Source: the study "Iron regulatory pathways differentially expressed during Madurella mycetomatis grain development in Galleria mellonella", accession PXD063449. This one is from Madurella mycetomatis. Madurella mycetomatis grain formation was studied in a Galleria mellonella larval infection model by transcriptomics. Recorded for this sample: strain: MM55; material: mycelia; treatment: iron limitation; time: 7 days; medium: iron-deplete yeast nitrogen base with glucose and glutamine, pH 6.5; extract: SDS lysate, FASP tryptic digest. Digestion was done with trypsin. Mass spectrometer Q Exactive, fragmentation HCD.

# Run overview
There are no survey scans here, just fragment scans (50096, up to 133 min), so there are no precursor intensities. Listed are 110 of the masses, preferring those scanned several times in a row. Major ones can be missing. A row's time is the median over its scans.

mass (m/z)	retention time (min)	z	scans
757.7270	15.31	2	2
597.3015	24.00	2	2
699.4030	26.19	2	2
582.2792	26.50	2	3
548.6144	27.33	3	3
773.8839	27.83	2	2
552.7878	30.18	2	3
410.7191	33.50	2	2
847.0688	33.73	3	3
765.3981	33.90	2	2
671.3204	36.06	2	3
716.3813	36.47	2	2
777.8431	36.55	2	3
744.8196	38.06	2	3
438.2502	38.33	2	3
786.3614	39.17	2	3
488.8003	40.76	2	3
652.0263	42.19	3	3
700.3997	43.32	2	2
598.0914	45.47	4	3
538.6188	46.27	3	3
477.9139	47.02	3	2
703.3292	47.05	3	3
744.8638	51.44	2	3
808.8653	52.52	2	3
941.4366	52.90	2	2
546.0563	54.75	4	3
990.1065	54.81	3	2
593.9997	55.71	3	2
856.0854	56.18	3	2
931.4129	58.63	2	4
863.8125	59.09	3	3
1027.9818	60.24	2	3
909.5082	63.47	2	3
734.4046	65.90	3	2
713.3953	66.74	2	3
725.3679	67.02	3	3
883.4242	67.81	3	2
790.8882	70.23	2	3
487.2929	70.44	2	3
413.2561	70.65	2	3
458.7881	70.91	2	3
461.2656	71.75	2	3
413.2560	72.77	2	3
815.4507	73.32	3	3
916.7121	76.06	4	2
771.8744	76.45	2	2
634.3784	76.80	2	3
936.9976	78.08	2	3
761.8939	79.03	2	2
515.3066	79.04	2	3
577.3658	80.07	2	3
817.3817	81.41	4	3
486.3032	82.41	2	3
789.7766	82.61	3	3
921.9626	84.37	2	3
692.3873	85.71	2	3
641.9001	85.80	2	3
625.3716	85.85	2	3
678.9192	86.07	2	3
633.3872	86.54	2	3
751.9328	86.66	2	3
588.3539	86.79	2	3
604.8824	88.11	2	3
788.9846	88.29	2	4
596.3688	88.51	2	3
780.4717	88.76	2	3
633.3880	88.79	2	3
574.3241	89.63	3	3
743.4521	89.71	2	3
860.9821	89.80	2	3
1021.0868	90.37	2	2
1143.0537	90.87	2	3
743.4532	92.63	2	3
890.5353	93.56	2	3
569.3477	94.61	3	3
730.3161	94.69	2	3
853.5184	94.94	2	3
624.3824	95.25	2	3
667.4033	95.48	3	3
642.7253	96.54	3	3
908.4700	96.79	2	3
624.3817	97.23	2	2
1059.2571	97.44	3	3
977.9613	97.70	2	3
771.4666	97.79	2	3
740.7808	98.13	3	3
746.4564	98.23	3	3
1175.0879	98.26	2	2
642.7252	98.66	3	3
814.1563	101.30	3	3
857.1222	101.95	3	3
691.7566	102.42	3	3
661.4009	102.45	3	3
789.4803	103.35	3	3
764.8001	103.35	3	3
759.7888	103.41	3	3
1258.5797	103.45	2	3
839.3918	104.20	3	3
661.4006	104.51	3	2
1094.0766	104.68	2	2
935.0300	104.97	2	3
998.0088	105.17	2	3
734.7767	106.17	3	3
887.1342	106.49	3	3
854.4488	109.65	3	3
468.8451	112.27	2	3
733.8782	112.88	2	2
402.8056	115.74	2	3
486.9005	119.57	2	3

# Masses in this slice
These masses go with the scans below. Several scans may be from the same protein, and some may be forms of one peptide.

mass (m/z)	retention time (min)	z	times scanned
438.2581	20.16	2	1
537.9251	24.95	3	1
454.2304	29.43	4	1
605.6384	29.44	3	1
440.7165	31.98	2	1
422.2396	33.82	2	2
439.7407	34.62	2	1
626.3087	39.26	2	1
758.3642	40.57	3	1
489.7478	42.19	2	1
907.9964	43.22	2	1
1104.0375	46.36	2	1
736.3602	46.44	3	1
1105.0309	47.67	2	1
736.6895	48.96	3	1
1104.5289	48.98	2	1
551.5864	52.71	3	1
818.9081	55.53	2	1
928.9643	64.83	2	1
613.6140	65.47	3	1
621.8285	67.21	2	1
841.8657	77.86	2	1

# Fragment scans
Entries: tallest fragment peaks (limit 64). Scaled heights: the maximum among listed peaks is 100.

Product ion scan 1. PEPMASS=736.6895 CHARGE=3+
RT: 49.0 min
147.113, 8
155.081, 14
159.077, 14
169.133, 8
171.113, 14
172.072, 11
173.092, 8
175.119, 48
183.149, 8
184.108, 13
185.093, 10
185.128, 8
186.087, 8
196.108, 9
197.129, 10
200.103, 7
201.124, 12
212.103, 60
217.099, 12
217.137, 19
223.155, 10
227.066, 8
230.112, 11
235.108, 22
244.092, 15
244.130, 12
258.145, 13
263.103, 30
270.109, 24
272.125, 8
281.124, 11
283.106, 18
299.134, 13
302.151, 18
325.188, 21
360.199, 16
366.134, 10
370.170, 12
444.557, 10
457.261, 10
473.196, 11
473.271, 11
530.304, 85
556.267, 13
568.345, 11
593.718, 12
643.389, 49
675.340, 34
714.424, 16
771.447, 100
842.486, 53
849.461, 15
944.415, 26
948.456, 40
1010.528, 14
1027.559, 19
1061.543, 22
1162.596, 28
Top hit: ASATGASYDIEN[Deamidated]GQAGALGLGQR, fairly high, 90%
From: Peptide transporter ptr2 (MMYC01_208102, A0A175VZL0)
Marked peaks:
175.119: y1
360.199: y3
530.304: y5
643.389: y6
714.424: y7
771.447: y8
842.486: y9
1027.559: y11
159.077: b2
230.112: b3
212.103: b3-H2O
370.170: b5-H2O
155.081: int. AT-H2O
171.113: int. LG
173.092: int. AT
185.128: int. AL
186.087: int. GQ
200.103: int. QA

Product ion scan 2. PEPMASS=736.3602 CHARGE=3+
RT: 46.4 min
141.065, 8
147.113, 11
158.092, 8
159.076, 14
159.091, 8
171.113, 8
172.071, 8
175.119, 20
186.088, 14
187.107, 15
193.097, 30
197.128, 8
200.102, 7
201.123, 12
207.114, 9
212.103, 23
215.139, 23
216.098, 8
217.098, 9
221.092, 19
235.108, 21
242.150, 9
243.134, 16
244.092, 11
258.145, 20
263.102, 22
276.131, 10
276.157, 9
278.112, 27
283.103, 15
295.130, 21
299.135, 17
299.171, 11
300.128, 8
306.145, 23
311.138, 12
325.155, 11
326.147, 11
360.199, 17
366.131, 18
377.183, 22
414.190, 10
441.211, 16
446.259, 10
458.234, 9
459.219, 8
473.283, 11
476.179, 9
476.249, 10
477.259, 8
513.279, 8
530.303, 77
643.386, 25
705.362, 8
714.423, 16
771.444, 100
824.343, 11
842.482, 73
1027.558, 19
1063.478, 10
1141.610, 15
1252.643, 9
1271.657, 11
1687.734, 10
Against scan 1, the neutral mass is about 0.99 Da lighter. The peaks in common include that scan's y1, y3, y5, y6, y7, y8, y9 and y11.
Top hit: ASATGASYDIENGQAGALGLGQR, high, 99%
From: Peptide transporter ptr2 (MMYC01_208102, A0A175VZL0)
Marked peaks:
175.119: y1
360.199: y3
473.283: y4
530.303: y5
643.386: y6
714.423: y7
771.444: y8
842.482: y9
1027.558: y11
1141.610: y12
159.076: b2
459.219: b6
824.343: b9
158.092: y1-NH3
513.279: y5-NH3
477.259: y10-NH3++
1252.643: y13-H2O
141.065: b2-H2O
212.103: b3-H2O
441.211: b6-H2O
171.113: int. LG
172.071: int. NG
186.088: int. GQ
200.102: int. QA
215.139: int. IE-CO
216.098: int. GAS
242.150: int. GAL
243.134: int. IE
244.092: int. EN
299.171: int. LGQ
300.128: int. NGQ
366.131: int. SYD

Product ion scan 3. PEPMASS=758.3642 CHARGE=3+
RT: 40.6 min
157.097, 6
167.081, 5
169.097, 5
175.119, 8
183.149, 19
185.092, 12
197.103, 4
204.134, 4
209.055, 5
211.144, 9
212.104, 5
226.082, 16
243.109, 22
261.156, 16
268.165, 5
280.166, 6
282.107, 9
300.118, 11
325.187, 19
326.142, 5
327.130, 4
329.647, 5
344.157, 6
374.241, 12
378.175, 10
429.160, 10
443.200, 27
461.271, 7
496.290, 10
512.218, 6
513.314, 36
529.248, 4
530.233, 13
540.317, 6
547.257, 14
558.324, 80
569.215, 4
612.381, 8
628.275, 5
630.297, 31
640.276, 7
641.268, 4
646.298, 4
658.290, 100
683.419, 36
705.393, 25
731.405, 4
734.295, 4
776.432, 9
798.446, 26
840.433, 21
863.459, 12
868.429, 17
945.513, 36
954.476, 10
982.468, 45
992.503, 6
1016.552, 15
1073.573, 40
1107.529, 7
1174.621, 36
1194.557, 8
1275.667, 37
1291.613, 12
Top hit: unknown

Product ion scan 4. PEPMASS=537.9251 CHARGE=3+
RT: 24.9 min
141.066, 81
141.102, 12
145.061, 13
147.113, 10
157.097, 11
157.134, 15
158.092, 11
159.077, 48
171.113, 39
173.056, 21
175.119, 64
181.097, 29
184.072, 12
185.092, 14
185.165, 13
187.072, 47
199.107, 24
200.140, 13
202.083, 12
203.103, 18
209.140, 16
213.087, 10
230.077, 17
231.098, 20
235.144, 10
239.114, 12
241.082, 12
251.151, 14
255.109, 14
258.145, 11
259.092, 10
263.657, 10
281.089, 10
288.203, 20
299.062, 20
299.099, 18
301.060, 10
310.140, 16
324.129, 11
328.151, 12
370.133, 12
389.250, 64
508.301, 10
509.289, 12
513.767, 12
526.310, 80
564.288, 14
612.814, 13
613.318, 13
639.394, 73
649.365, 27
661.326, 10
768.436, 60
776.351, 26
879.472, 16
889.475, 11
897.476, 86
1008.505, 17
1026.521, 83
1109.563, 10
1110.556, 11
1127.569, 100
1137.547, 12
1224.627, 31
Top hit: ADGGSPTEEELHTLR, high, 99%
From: Peptide transporter ptr2 (MMYC01_208102, A0A175VZL0)
Marked peaks:
175.119: y1
288.203: y2
389.250: y3
526.310: y4
263.657: y4++
639.394: y5
768.436: y6
897.476: y7
1026.521: y8
513.767: y8++
1127.569: y9
564.288: y9++
1224.627: y10
612.814: y10++
187.072: b2
158.092: y1-NH3
508.301: y4-H2O
879.472: y7-H2O
1008.505: y8-H2O
1109.563: y9-H2O
370.133: b5-H2O
159.077: a2
145.061: int. GS
157.097: int. SP-CO
171.113: int. PT-CO
173.056: int. DG
181.097: int. PT-H2O
184.072: int. GGS-H2O
185.092: int. SP
199.107: int. PT
202.083: int. GGS
203.103: int. TE-CO
213.087: int. TE-H2O
230.077: int. DGG
231.098: int. TE
239.114: int. HT
241.082: int. EE-H2O
251.151: int. LH
259.092: int. EE
310.140: int. PTE-H2O
328.151: int. PTE
613.318: y10++ M+1

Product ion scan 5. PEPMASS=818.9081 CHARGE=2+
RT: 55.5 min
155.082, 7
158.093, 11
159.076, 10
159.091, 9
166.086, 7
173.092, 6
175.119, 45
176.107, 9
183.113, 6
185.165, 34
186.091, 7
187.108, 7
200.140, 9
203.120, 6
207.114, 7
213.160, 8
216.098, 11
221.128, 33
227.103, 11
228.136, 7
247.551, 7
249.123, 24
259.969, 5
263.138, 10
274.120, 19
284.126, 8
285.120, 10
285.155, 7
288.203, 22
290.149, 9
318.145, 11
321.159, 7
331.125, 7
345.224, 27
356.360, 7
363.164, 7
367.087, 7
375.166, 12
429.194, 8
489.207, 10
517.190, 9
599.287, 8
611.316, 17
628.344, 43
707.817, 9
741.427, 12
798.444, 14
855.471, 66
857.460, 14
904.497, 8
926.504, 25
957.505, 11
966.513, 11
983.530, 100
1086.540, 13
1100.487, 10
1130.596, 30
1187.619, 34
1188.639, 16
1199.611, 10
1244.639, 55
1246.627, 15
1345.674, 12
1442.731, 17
Top hit: GSFTGGFGAGGIGPEGLR, high, 99%
From: Uncharacterized protein (MMYC01_204925, A0A175W0U6)
Marked peaks:
175.119: y1
288.203: y2
345.224: y3
628.344: y6
741.427: y7
798.444: y8
855.471: y9
926.504: y10
983.530: y11
1130.596: y12
1187.619: y13
1244.639: y14
1345.674: y15
158.093: y1-NH3
611.316: y6-NH3
966.513: y11-NH3
274.120: b3-H2O
375.166: b4-H2O
489.207: b6-H2O
155.082: int. GP
159.076: int. TG
216.098: int. TGG
221.128: int. FT-CO
227.103: int. PE
228.136: int. GGI
249.123: int. FT
284.126: int. GPE
285.155: int. GGIG
363.164: int. FTGG

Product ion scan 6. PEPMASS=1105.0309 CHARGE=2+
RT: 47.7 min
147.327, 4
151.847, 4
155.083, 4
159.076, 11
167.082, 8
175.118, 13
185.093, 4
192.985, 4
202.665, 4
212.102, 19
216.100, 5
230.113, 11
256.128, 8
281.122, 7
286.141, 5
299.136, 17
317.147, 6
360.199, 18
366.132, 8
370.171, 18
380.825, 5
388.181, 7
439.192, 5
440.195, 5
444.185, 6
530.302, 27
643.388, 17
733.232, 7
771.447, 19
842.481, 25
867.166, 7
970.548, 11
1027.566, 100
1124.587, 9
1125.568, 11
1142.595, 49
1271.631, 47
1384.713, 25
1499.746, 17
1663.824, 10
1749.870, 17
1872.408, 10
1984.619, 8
Top hit: ASATGASYDIEN[Deamidated]GQAGALGLGQR at M+1, fairly high, 90%
From: Peptide transporter ptr2 (MMYC01_208102, A0A175VZL0)
Marked peaks:
175.118: y1
360.199: y3
530.302: y5
643.388: y6
771.447: y8
842.481: y9
970.548: y10
1027.566: y11
1142.595: y12
1271.631: y13
1384.713: y14
1499.746: y15
159.076: b2
230.113: b3
388.181: b5
1125.568: y12-NH3
212.102: b3-H2O
370.171: b5-H2O
216.100: int. GAS
317.147: int. SATG
366.132: int. SYD

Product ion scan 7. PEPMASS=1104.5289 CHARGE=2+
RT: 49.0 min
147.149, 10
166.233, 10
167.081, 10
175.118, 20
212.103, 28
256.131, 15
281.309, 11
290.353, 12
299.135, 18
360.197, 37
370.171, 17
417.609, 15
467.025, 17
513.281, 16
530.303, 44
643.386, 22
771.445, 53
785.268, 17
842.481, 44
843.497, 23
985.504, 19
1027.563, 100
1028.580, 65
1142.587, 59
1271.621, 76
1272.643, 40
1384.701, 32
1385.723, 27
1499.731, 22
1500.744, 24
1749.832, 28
The same neutral mass as scan 1, at another charge and at about the same time. The peaks in common include that scan's y1, y3, y5, y6, y8, y9 and y11.
Top hit: ASATGASYDIEN[Deamidated]GQAGALGLGQR, high, 99%
From: Peptide transporter ptr2 (MMYC01_208102, A0A175VZL0)
Marked peaks:
175.118: y1
360.197: y3
530.303: y5
643.386: y6
771.445: y8
842.481: y9
1027.563: y11
1142.587: y12
1271.621: y13
1384.701: y14
1499.731: y15
1749.832: y17
513.281: y5-NH3
212.103: b3-H2O
370.171: b5-H2O
1500.744: y15 M+1

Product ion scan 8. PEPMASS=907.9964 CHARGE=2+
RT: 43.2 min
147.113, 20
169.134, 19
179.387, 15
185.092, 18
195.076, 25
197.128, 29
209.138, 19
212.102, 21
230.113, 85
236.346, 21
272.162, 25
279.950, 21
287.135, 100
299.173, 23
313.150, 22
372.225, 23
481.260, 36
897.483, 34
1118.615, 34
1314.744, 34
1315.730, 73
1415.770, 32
Top hit: TQGLTPVTTEQGLAVATK, fairly high, 90%
From: GTP-binding protein rhoC (MMYC01_201966, A0A175WEQ7)
Marked peaks:
147.113: y1
1118.615: y11
1415.770: y14
230.113: b2
287.135: b3
212.102: b2-H2O
169.134: int. PV-CO
197.128: int. PV
272.162: int. GLT
299.173: int. QGL

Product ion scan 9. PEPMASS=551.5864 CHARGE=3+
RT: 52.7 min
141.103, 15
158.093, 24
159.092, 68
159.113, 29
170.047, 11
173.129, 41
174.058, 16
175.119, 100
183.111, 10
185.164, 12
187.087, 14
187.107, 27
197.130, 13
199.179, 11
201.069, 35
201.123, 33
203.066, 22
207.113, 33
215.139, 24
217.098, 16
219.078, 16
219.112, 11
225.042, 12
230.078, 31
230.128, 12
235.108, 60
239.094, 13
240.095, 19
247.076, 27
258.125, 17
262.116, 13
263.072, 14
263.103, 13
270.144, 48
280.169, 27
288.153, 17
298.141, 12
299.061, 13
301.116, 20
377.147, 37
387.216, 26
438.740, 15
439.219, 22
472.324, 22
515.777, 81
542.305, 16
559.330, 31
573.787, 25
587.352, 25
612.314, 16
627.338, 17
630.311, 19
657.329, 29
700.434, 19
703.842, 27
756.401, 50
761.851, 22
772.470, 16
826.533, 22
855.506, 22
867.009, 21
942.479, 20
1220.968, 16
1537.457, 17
Top hit: MDFNDAWVDEVRR, high, 99%
From: Peptide transporter ptr2 (MMYC01_208102, A0A175VZL0)
Marked peaks:
175.119: y1
559.330: y4
280.169: y4++
387.216: y6++
515.777: y8++
630.311: y10++
703.842: y11++
247.076: b2
158.093: y1-NH3
542.305: y4-NH3
657.329: y5-NH3
756.401: y6-NH3
942.479: y7-NH3
219.078: a2
301.116: int. NDA
377.147: int. DFN
159.092: imm W

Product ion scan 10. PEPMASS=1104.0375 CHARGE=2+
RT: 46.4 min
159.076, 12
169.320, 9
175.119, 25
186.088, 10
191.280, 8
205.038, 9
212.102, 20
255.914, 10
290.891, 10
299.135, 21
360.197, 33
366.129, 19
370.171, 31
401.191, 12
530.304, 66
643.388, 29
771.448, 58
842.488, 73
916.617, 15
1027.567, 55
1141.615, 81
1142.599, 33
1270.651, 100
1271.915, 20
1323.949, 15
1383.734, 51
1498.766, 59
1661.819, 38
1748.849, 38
Same neutral mass as scan 2, at another charge and at about the same time. Recurring here: scan 2's y1, y3, y5, y6, y8, y9, y11 and y12.
Top hit: ASATGASYDIENGQAGALGLGQR, high, 99%
From: Peptide transporter ptr2 (MMYC01_208102, A0A175VZL0)
Marked peaks:
175.119: y1
360.197: y3
530.304: y5
643.388: y6
771.448: y8
842.488: y9
1027.567: y11
1141.615: y12
1270.651: y13
1383.734: y14
1498.766: y15
1661.819: y16
1748.849: y17
159.076: b2
212.102: b3-H2O
370.171: b5-H2O
186.088: int. GQ
366.129: int. SYD

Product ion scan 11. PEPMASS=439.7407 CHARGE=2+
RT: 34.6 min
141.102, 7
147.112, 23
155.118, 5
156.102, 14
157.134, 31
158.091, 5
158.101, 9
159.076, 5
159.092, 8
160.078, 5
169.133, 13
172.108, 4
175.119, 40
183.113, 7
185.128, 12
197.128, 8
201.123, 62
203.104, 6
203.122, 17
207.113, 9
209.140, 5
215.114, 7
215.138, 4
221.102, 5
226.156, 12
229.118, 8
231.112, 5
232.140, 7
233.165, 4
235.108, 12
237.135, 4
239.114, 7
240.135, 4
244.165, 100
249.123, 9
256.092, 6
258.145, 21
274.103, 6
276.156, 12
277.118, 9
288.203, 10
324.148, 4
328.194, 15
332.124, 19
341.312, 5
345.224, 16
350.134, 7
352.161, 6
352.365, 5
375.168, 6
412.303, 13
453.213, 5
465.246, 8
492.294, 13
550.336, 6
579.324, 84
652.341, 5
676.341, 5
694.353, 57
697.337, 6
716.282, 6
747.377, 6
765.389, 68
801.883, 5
Top hit: IADSFLGR, high, 99%
From: Peptide transporter ptr2 (MMYC01_208102, A0A175VZL0)
Marked peaks:
175.119: y1
232.140: y2
345.224: y3
492.294: y4
579.324: y5
694.353: y6
765.389: y7
185.128: b2
158.091: y1-NH3
215.114: y2-NH3
328.194: y3-NH3
676.341: y6-H2O
747.377: y7-H2O
157.134: a2
256.092: int. ADS-H2O
274.103: int. ADS
332.124: int. DSF-H2O
350.134: int. DSF

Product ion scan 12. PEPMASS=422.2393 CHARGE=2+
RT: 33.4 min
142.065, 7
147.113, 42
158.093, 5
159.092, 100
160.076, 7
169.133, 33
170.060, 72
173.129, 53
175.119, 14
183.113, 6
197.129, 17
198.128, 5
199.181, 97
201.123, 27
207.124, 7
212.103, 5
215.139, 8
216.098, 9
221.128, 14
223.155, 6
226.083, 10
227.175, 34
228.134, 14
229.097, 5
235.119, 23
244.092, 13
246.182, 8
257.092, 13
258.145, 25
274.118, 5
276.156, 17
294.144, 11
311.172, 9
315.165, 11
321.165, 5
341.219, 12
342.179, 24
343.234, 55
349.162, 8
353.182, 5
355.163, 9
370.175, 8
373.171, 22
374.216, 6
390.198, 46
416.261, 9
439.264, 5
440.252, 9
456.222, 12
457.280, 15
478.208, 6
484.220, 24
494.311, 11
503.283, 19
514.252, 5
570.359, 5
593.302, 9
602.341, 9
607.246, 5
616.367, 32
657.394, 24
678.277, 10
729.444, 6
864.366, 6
Top hit: WSINPVK, high, 99%
From: Peptide transporter ptr2 (MMYC01_208102, A0A175VZL0)
Marked peaks:
147.113: y1
246.182: y2
343.234: y3
457.280: y4
570.359: y5
657.394: y6
274.118: b2
439.264: y4-H2O
440.252: y4-NH3
484.220: b4-NH3
311.172: int. NPV
315.165: int. SIN
159.092: imm W

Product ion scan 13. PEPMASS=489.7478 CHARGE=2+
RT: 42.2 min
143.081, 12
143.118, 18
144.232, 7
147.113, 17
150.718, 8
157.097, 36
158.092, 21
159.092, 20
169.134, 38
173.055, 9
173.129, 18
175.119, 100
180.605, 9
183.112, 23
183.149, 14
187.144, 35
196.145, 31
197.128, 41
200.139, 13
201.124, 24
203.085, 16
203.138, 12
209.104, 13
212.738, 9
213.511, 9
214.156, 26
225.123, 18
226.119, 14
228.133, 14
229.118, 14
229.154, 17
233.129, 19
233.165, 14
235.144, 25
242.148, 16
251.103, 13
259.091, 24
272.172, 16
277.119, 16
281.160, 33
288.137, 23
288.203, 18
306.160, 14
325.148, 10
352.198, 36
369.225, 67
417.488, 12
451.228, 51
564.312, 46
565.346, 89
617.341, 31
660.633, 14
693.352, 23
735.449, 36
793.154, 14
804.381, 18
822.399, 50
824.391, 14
Top hit: GVEEIFER, high, 99%
From: GTP-binding protein rhoC (MMYC01_201966, A0A175WEQ7)
Marked peaks:
175.119: y1
451.228: y3
564.312: y4
693.352: y5
822.399: y6
157.097: b2
804.381: b7
158.092: y1-NH3

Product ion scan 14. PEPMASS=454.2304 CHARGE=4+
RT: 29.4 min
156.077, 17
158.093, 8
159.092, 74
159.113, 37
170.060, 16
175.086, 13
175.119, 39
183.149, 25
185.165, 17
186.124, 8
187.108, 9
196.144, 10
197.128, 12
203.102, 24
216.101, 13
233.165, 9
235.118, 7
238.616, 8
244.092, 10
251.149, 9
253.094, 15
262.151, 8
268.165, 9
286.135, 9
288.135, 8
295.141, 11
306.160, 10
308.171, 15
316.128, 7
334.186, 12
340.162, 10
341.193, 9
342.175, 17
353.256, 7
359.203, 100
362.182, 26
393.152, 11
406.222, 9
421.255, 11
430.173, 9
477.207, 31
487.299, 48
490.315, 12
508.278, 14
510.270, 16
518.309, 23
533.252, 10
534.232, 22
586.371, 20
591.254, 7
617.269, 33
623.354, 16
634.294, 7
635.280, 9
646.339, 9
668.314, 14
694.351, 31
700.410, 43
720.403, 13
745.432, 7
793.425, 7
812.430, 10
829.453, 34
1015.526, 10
Top hit: QLHDGTFWENVKPSR, high, 99%
From: Peptide transporter ptr2 (MMYC01_208102, A0A175VZL0)
Marked peaks:
175.119: y1
262.151: y2
359.203: y3
487.299: y4
586.371: y5
700.410: y6
829.453: y7
1015.526: y8
158.093: y1-NH3
341.193: y3-H2O
342.175: y3-NH3
812.430: y7-NH3
406.222: y7-H2O++
362.182: b3-NH3
477.207: b4-NH3
238.616: b4-H2O++
533.252: b5-H2O
534.232: b5-NH3
634.294: b6-H2O
635.280: b6-NH3
244.092: int. EN
251.149: int. LH
253.094: int. HD
288.135: int. WE-CO
316.128: int. WE
430.173: int. WEN
159.092: imm W

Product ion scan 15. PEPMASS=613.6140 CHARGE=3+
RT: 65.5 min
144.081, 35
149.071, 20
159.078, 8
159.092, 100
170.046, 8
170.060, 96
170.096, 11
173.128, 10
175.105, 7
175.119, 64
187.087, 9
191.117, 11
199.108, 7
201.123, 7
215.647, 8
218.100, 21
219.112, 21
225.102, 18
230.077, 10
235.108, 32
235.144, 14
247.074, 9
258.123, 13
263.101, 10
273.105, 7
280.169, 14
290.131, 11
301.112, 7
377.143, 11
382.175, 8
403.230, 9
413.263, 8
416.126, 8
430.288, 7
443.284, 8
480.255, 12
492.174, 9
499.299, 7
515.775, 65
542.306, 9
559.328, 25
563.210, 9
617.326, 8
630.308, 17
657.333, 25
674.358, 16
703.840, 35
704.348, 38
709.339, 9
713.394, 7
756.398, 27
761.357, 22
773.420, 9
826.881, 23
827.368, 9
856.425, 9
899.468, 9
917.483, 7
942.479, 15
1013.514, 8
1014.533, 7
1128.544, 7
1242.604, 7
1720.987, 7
Compared with scan 9, this peptide measures about 186.08 Da heavier. The peaks in common include that scan's y1, y4, y4++, y8++, y10++ and y11++. Moved by the same mass, divided by the ion's charge: that scan's y6++ to 480.255 (y7++ here).
Top hit: WMDFNDAWVDEVRR, high, 99%
From: Peptide transporter ptr2 (MMYC01_208102, A0A175VZL0)
Marked peaks:
175.119: y1
430.288: y3
215.647: y3++
559.328: y4
280.169: y4++
674.358: y5
773.420: y6
480.255: y7++
515.775: y8++
630.308: y10++
703.840: y11++
761.357: y12++
826.881: y13++
413.263: y3-NH3
542.306: y4-NH3
657.333: y5-NH3
756.398: y6-NH3
942.479: y7-NH3
1013.514: y8-NH3
1128.544: y9-NH3
290.131: a2
230.077: int. ND
235.108: int. DF-CO
247.074: int. MD
258.123: int. AW
263.101: int. DF
301.112: int. NDA
377.143: int. DFN
492.174: int. DFND
159.092: imm W
704.348: y11++ M+1

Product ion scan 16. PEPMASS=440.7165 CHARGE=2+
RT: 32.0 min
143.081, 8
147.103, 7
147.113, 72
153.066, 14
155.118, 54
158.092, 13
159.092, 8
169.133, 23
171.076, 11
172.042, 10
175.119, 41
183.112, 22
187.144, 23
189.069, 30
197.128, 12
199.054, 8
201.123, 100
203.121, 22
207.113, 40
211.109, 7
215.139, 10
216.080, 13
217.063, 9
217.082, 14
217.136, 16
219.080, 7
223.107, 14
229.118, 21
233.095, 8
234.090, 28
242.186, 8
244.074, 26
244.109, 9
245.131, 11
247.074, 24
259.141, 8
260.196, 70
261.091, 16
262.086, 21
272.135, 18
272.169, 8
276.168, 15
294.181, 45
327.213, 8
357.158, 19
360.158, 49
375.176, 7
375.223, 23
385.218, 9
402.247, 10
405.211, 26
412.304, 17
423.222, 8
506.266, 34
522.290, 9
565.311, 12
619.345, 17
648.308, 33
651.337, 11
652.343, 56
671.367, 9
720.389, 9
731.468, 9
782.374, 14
Top hit: none found

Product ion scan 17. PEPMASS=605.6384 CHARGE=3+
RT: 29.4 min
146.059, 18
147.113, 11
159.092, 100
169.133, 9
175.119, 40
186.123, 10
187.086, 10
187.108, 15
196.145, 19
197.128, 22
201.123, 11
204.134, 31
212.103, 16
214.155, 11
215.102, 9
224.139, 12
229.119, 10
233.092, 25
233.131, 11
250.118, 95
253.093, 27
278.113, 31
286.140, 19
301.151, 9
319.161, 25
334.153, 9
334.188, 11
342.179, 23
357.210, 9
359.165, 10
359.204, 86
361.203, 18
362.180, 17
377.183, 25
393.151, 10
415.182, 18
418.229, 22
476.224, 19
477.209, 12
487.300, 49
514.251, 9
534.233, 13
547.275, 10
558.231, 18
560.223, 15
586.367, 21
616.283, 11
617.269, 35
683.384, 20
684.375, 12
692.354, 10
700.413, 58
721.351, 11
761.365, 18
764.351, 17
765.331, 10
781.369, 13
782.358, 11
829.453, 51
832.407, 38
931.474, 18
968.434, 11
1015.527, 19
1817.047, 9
Top hit: QLHDGTFWENVKPSR at M+1, high, 99%
From: Peptide transporter ptr2 (MMYC01_208102, A0A175VZL0)
Marked peaks:
175.119: y1
359.204: y3
487.300: y4
586.367: y5
700.413: y6
829.453: y7
1015.527: y8
342.179: y3-NH3
683.384: y6-NH3
224.139: b2-H2O
361.203: b3-H2O
362.180: b3-NH3
476.224: b4-H2O
477.209: b4-NH3
534.233: b5-NH3
781.369: b7-H2O
968.434: b8-NH3
214.155: a2
253.093: int. HD
334.153: int. FW
159.092: imm W

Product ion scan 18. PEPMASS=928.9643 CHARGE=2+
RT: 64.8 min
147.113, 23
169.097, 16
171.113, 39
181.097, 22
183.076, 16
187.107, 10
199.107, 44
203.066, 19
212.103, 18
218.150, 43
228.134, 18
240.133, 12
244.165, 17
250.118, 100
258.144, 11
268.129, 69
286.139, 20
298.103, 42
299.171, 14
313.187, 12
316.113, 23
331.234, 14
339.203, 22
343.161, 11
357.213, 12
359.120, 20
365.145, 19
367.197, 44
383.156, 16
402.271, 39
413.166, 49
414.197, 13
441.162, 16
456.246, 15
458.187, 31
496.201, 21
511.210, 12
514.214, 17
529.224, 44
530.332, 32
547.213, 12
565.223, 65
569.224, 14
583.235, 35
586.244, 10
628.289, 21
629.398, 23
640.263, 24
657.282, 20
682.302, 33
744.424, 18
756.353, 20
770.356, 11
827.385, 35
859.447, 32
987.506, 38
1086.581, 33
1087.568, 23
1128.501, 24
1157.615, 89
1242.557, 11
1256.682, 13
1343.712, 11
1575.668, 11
Top hit: [Acetyl]-ASDPTSVAVQDDVQAIAK, high, 99%
From: Peptide transporter ptr2 (MMYC01_208102, A0A175VZL0)
Marked peaks:
147.113: y1
218.150: y2
331.234: y3
402.271: y4
530.332: y5
629.398: y6
744.424: y7
859.447: y8
987.506: y9
1086.581: y10
1157.615: y11
1256.682: y12
1343.712: y13
316.113: b3
413.166: b4
514.214: b5
183.076: b2-H2O
298.103: b3-H2O
496.201: b5-H2O
583.235: b6-H2O
682.302: b7-H2O
240.133: int. SVA-H2O
258.144: int. SVA
268.129: int. PTS-H2O
286.139: int. PTS
299.171: int. AVQ
313.187: int. QAI
343.161: int. VQD
357.213: int. SVAV
359.120: int. QDD
414.197: int. AVQD
456.246: int. PTSVA
458.187: int. VQDD

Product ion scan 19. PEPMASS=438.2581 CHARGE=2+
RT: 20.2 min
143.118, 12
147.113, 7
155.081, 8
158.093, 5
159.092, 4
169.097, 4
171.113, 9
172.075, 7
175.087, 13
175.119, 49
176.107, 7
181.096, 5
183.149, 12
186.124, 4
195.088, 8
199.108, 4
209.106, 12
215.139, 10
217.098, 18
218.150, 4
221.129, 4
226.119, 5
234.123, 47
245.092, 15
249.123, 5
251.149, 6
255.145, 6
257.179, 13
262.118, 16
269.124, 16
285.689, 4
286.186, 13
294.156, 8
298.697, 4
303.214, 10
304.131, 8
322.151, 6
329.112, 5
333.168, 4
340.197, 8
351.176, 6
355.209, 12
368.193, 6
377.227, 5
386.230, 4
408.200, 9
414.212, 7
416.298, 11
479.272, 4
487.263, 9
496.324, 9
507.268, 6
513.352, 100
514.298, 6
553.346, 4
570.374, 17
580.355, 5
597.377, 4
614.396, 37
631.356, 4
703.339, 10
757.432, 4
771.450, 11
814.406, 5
Top hit: NFTPIKR, high, 99%
From: Peptide transporter ptr2 (MMYC01_208102, A0A175VZL0)
Marked peaks:
175.119: y1
303.214: y2
416.298: y3
513.352: y4
257.179: y4++
614.396: y5
262.118: b2
158.093: y1-NH3
286.186: y2-NH3
496.324: y4-NH3
597.377: y5-NH3
298.697: y5-H2O++
245.092: b2-NH3
234.123: a2
171.113: int. TP-CO
181.096: int. TP-H2O
199.108: int. TP
221.129: int. FT-CO
249.123: int. FT

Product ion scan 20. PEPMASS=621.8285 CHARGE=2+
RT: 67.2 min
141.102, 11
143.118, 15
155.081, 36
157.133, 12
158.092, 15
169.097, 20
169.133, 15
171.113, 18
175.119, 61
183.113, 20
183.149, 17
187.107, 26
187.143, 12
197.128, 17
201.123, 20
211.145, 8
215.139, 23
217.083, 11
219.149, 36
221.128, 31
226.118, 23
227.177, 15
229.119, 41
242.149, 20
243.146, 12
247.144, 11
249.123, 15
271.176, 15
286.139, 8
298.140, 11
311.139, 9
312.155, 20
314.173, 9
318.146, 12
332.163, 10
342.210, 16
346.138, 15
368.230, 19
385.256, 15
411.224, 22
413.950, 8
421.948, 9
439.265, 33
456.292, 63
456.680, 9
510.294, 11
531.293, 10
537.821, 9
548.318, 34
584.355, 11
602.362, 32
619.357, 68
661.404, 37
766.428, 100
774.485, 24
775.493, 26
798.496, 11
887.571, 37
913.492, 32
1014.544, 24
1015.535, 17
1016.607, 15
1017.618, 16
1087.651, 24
Top hit: LDTFFYPALR, high, 99%
From: Peptide transporter ptr2 (MMYC01_208102, A0A175VZL0)
Marked peaks:
175.119: y1
456.292: y4
619.357: y5
766.428: y6
913.492: y7
1014.544: y8
229.119: b2
158.092: y1-NH3
271.176: y2-NH3
342.210: y3-NH3
439.265: y4-NH3
312.155: b3-H2O
201.123: a2
332.163: int. YPA

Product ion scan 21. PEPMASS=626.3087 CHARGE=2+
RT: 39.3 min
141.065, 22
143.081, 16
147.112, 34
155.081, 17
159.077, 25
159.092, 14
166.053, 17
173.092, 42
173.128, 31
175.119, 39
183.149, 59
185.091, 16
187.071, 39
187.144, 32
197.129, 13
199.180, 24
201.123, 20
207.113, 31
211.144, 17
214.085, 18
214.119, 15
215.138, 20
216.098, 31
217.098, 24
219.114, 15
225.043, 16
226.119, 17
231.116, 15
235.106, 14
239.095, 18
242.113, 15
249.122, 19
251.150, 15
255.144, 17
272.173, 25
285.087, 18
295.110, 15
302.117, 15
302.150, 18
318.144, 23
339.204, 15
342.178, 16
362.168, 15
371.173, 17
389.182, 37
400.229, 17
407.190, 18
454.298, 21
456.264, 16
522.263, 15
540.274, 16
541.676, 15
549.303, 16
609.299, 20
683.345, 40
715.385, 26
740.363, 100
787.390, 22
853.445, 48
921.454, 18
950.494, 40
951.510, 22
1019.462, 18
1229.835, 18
Top hit: WDPLGPGEQPR, high, 99%
From: Uncharacterized protein (MMYC01_204925, A0A175W0U6)
Marked peaks:
175.119: y1
272.173: y2
400.229: y3
683.345: y6
342.178: y6++
740.363: y7
853.445: y8
950.494: y9
302.117: b2
255.144: y2-NH3
362.168: y7-NH3++
371.173: a3
159.092: imm W

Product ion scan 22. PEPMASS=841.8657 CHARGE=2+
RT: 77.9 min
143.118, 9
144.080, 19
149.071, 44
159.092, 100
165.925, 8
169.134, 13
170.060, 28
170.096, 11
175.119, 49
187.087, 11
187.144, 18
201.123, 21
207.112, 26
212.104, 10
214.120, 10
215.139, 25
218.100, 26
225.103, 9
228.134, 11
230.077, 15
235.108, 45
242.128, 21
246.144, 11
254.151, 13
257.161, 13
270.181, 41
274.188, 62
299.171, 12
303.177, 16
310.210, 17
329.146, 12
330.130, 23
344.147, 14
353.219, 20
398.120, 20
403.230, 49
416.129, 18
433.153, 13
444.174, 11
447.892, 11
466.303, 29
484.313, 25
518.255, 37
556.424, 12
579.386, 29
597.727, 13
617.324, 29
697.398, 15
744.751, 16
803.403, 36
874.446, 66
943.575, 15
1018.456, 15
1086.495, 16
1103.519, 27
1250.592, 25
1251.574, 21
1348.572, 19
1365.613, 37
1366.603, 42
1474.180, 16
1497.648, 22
Against scan 15, the neutral mass is about 156.10 Da lighter. Recurring here: scan 15's y1. Shifted by that mass: scan 15's y3 to 274.188 (y2 here), y4 to 403.230 (y3 here), y5 to 518.255 (y4 here), y6 to 617.324 (y5 here).
Top hit: WMDFNDAWVDEVR, high, 99%
From: Peptide transporter ptr2 (MMYC01_208102, A0A175VZL0)
Marked peaks:
175.119: y1
274.188: y2
403.230: y3
518.255: y4
617.324: y5
803.403: y6
874.446: y7
1103.519: y9
1250.592: y10
1365.613: y11
433.153: b3
257.161: y2-NH3
1086.495: y9-NH3
1348.572: y11-NH3
344.147: int. VDE
159.092: imm W

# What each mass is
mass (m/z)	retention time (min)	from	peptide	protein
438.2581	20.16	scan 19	NFTPIKR	Peptide transporter ptr2 (A0A175VZL0)
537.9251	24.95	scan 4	ADGGSPTEEELHTLR	Peptide transporter ptr2 (A0A175VZL0)
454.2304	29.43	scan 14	QLHDGTFWENVKPSR	Peptide transporter ptr2 (A0A175VZL0)
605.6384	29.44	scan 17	QLHDGTFWENVKPSR at M+1	Peptide transporter ptr2 (A0A175VZL0)
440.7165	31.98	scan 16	not assigned	-
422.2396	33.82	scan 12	WSINPVK	Peptide transporter ptr2 (A0A175VZL0)
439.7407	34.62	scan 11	IADSFLGR	Peptide transporter ptr2 (A0A175VZL0)
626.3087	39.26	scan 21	WDPLGPGEQPR	Uncharacterized protein (A0A175W0U6)
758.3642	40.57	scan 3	not assigned	-
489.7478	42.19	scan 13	GVEEIFER	GTP-binding protein rhoC (A0A175WEQ7)
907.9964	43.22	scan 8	TQGLTPVTTEQGLAVATK	GTP-binding protein rhoC (A0A175WEQ7)
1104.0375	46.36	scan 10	ASATGASYDIENGQAGALGLGQR	Peptide transporter ptr2 (A0A175VZL0)
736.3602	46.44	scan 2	ASATGASYDIENGQAGALGLGQR	Peptide transporter ptr2 (A0A175VZL0)
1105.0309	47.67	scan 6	ASATGASYDIEN[Deamidated]GQAGALGLGQR at M+1	Peptide transporter ptr2 (A0A175VZL0)
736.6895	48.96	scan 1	ASATGASYDIEN[Deamidated]GQAGALGLGQR	Peptide transporter ptr2 (A0A175VZL0)
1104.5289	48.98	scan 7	ASATGASYDIEN[Deamidated]GQAGALGLGQR	Peptide transporter ptr2 (A0A175VZL0)
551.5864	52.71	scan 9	MDFNDAWVDEVRR	Peptide transporter ptr2 (A0A175VZL0)
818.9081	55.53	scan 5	GSFTGGFGAGGIGPEGLR	Uncharacterized protein (A0A175W0U6)
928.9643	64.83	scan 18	[Acetyl]-ASDPTSVAVQDDVQAIAK	Peptide transporter ptr2 (A0A175VZL0)
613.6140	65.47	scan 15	WMDFNDAWVDEVRR	Peptide transporter ptr2 (A0A175VZL0)
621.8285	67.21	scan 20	LDTFFYPALR	Peptide transporter ptr2 (A0A175VZL0)
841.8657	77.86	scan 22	WMDFNDAWVDEVR	Peptide transporter ptr2 (A0A175VZL0)

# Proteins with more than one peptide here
- Scans 1, 2, 4, 6, 7, 9, 10, 11, 12, 14, 15, 17, 18, 19, 20 and 22: 11 peptides of Peptide transporter ptr2 (MMYC01_208102, A0A175VZL0). These scans cover residues 2-19, 41-55, 95-117, 140-147, 315-321, 325-339, 348-361, 418-427 and 432-438 of its 616 residues.
- Scans 5 and 21: 2 peptides of Uncharacterized protein (MMYC01_204925, A0A175W0U6). These scans cover residues 295-312 and 359-369 of its 395 residues.
- Scans 8 and 13: 2 peptides of GTP-binding protein rhoC (MMYC01_201966, A0A175WEQ7). These scans cover residues 197-214 and 229-236 of its 306 residues.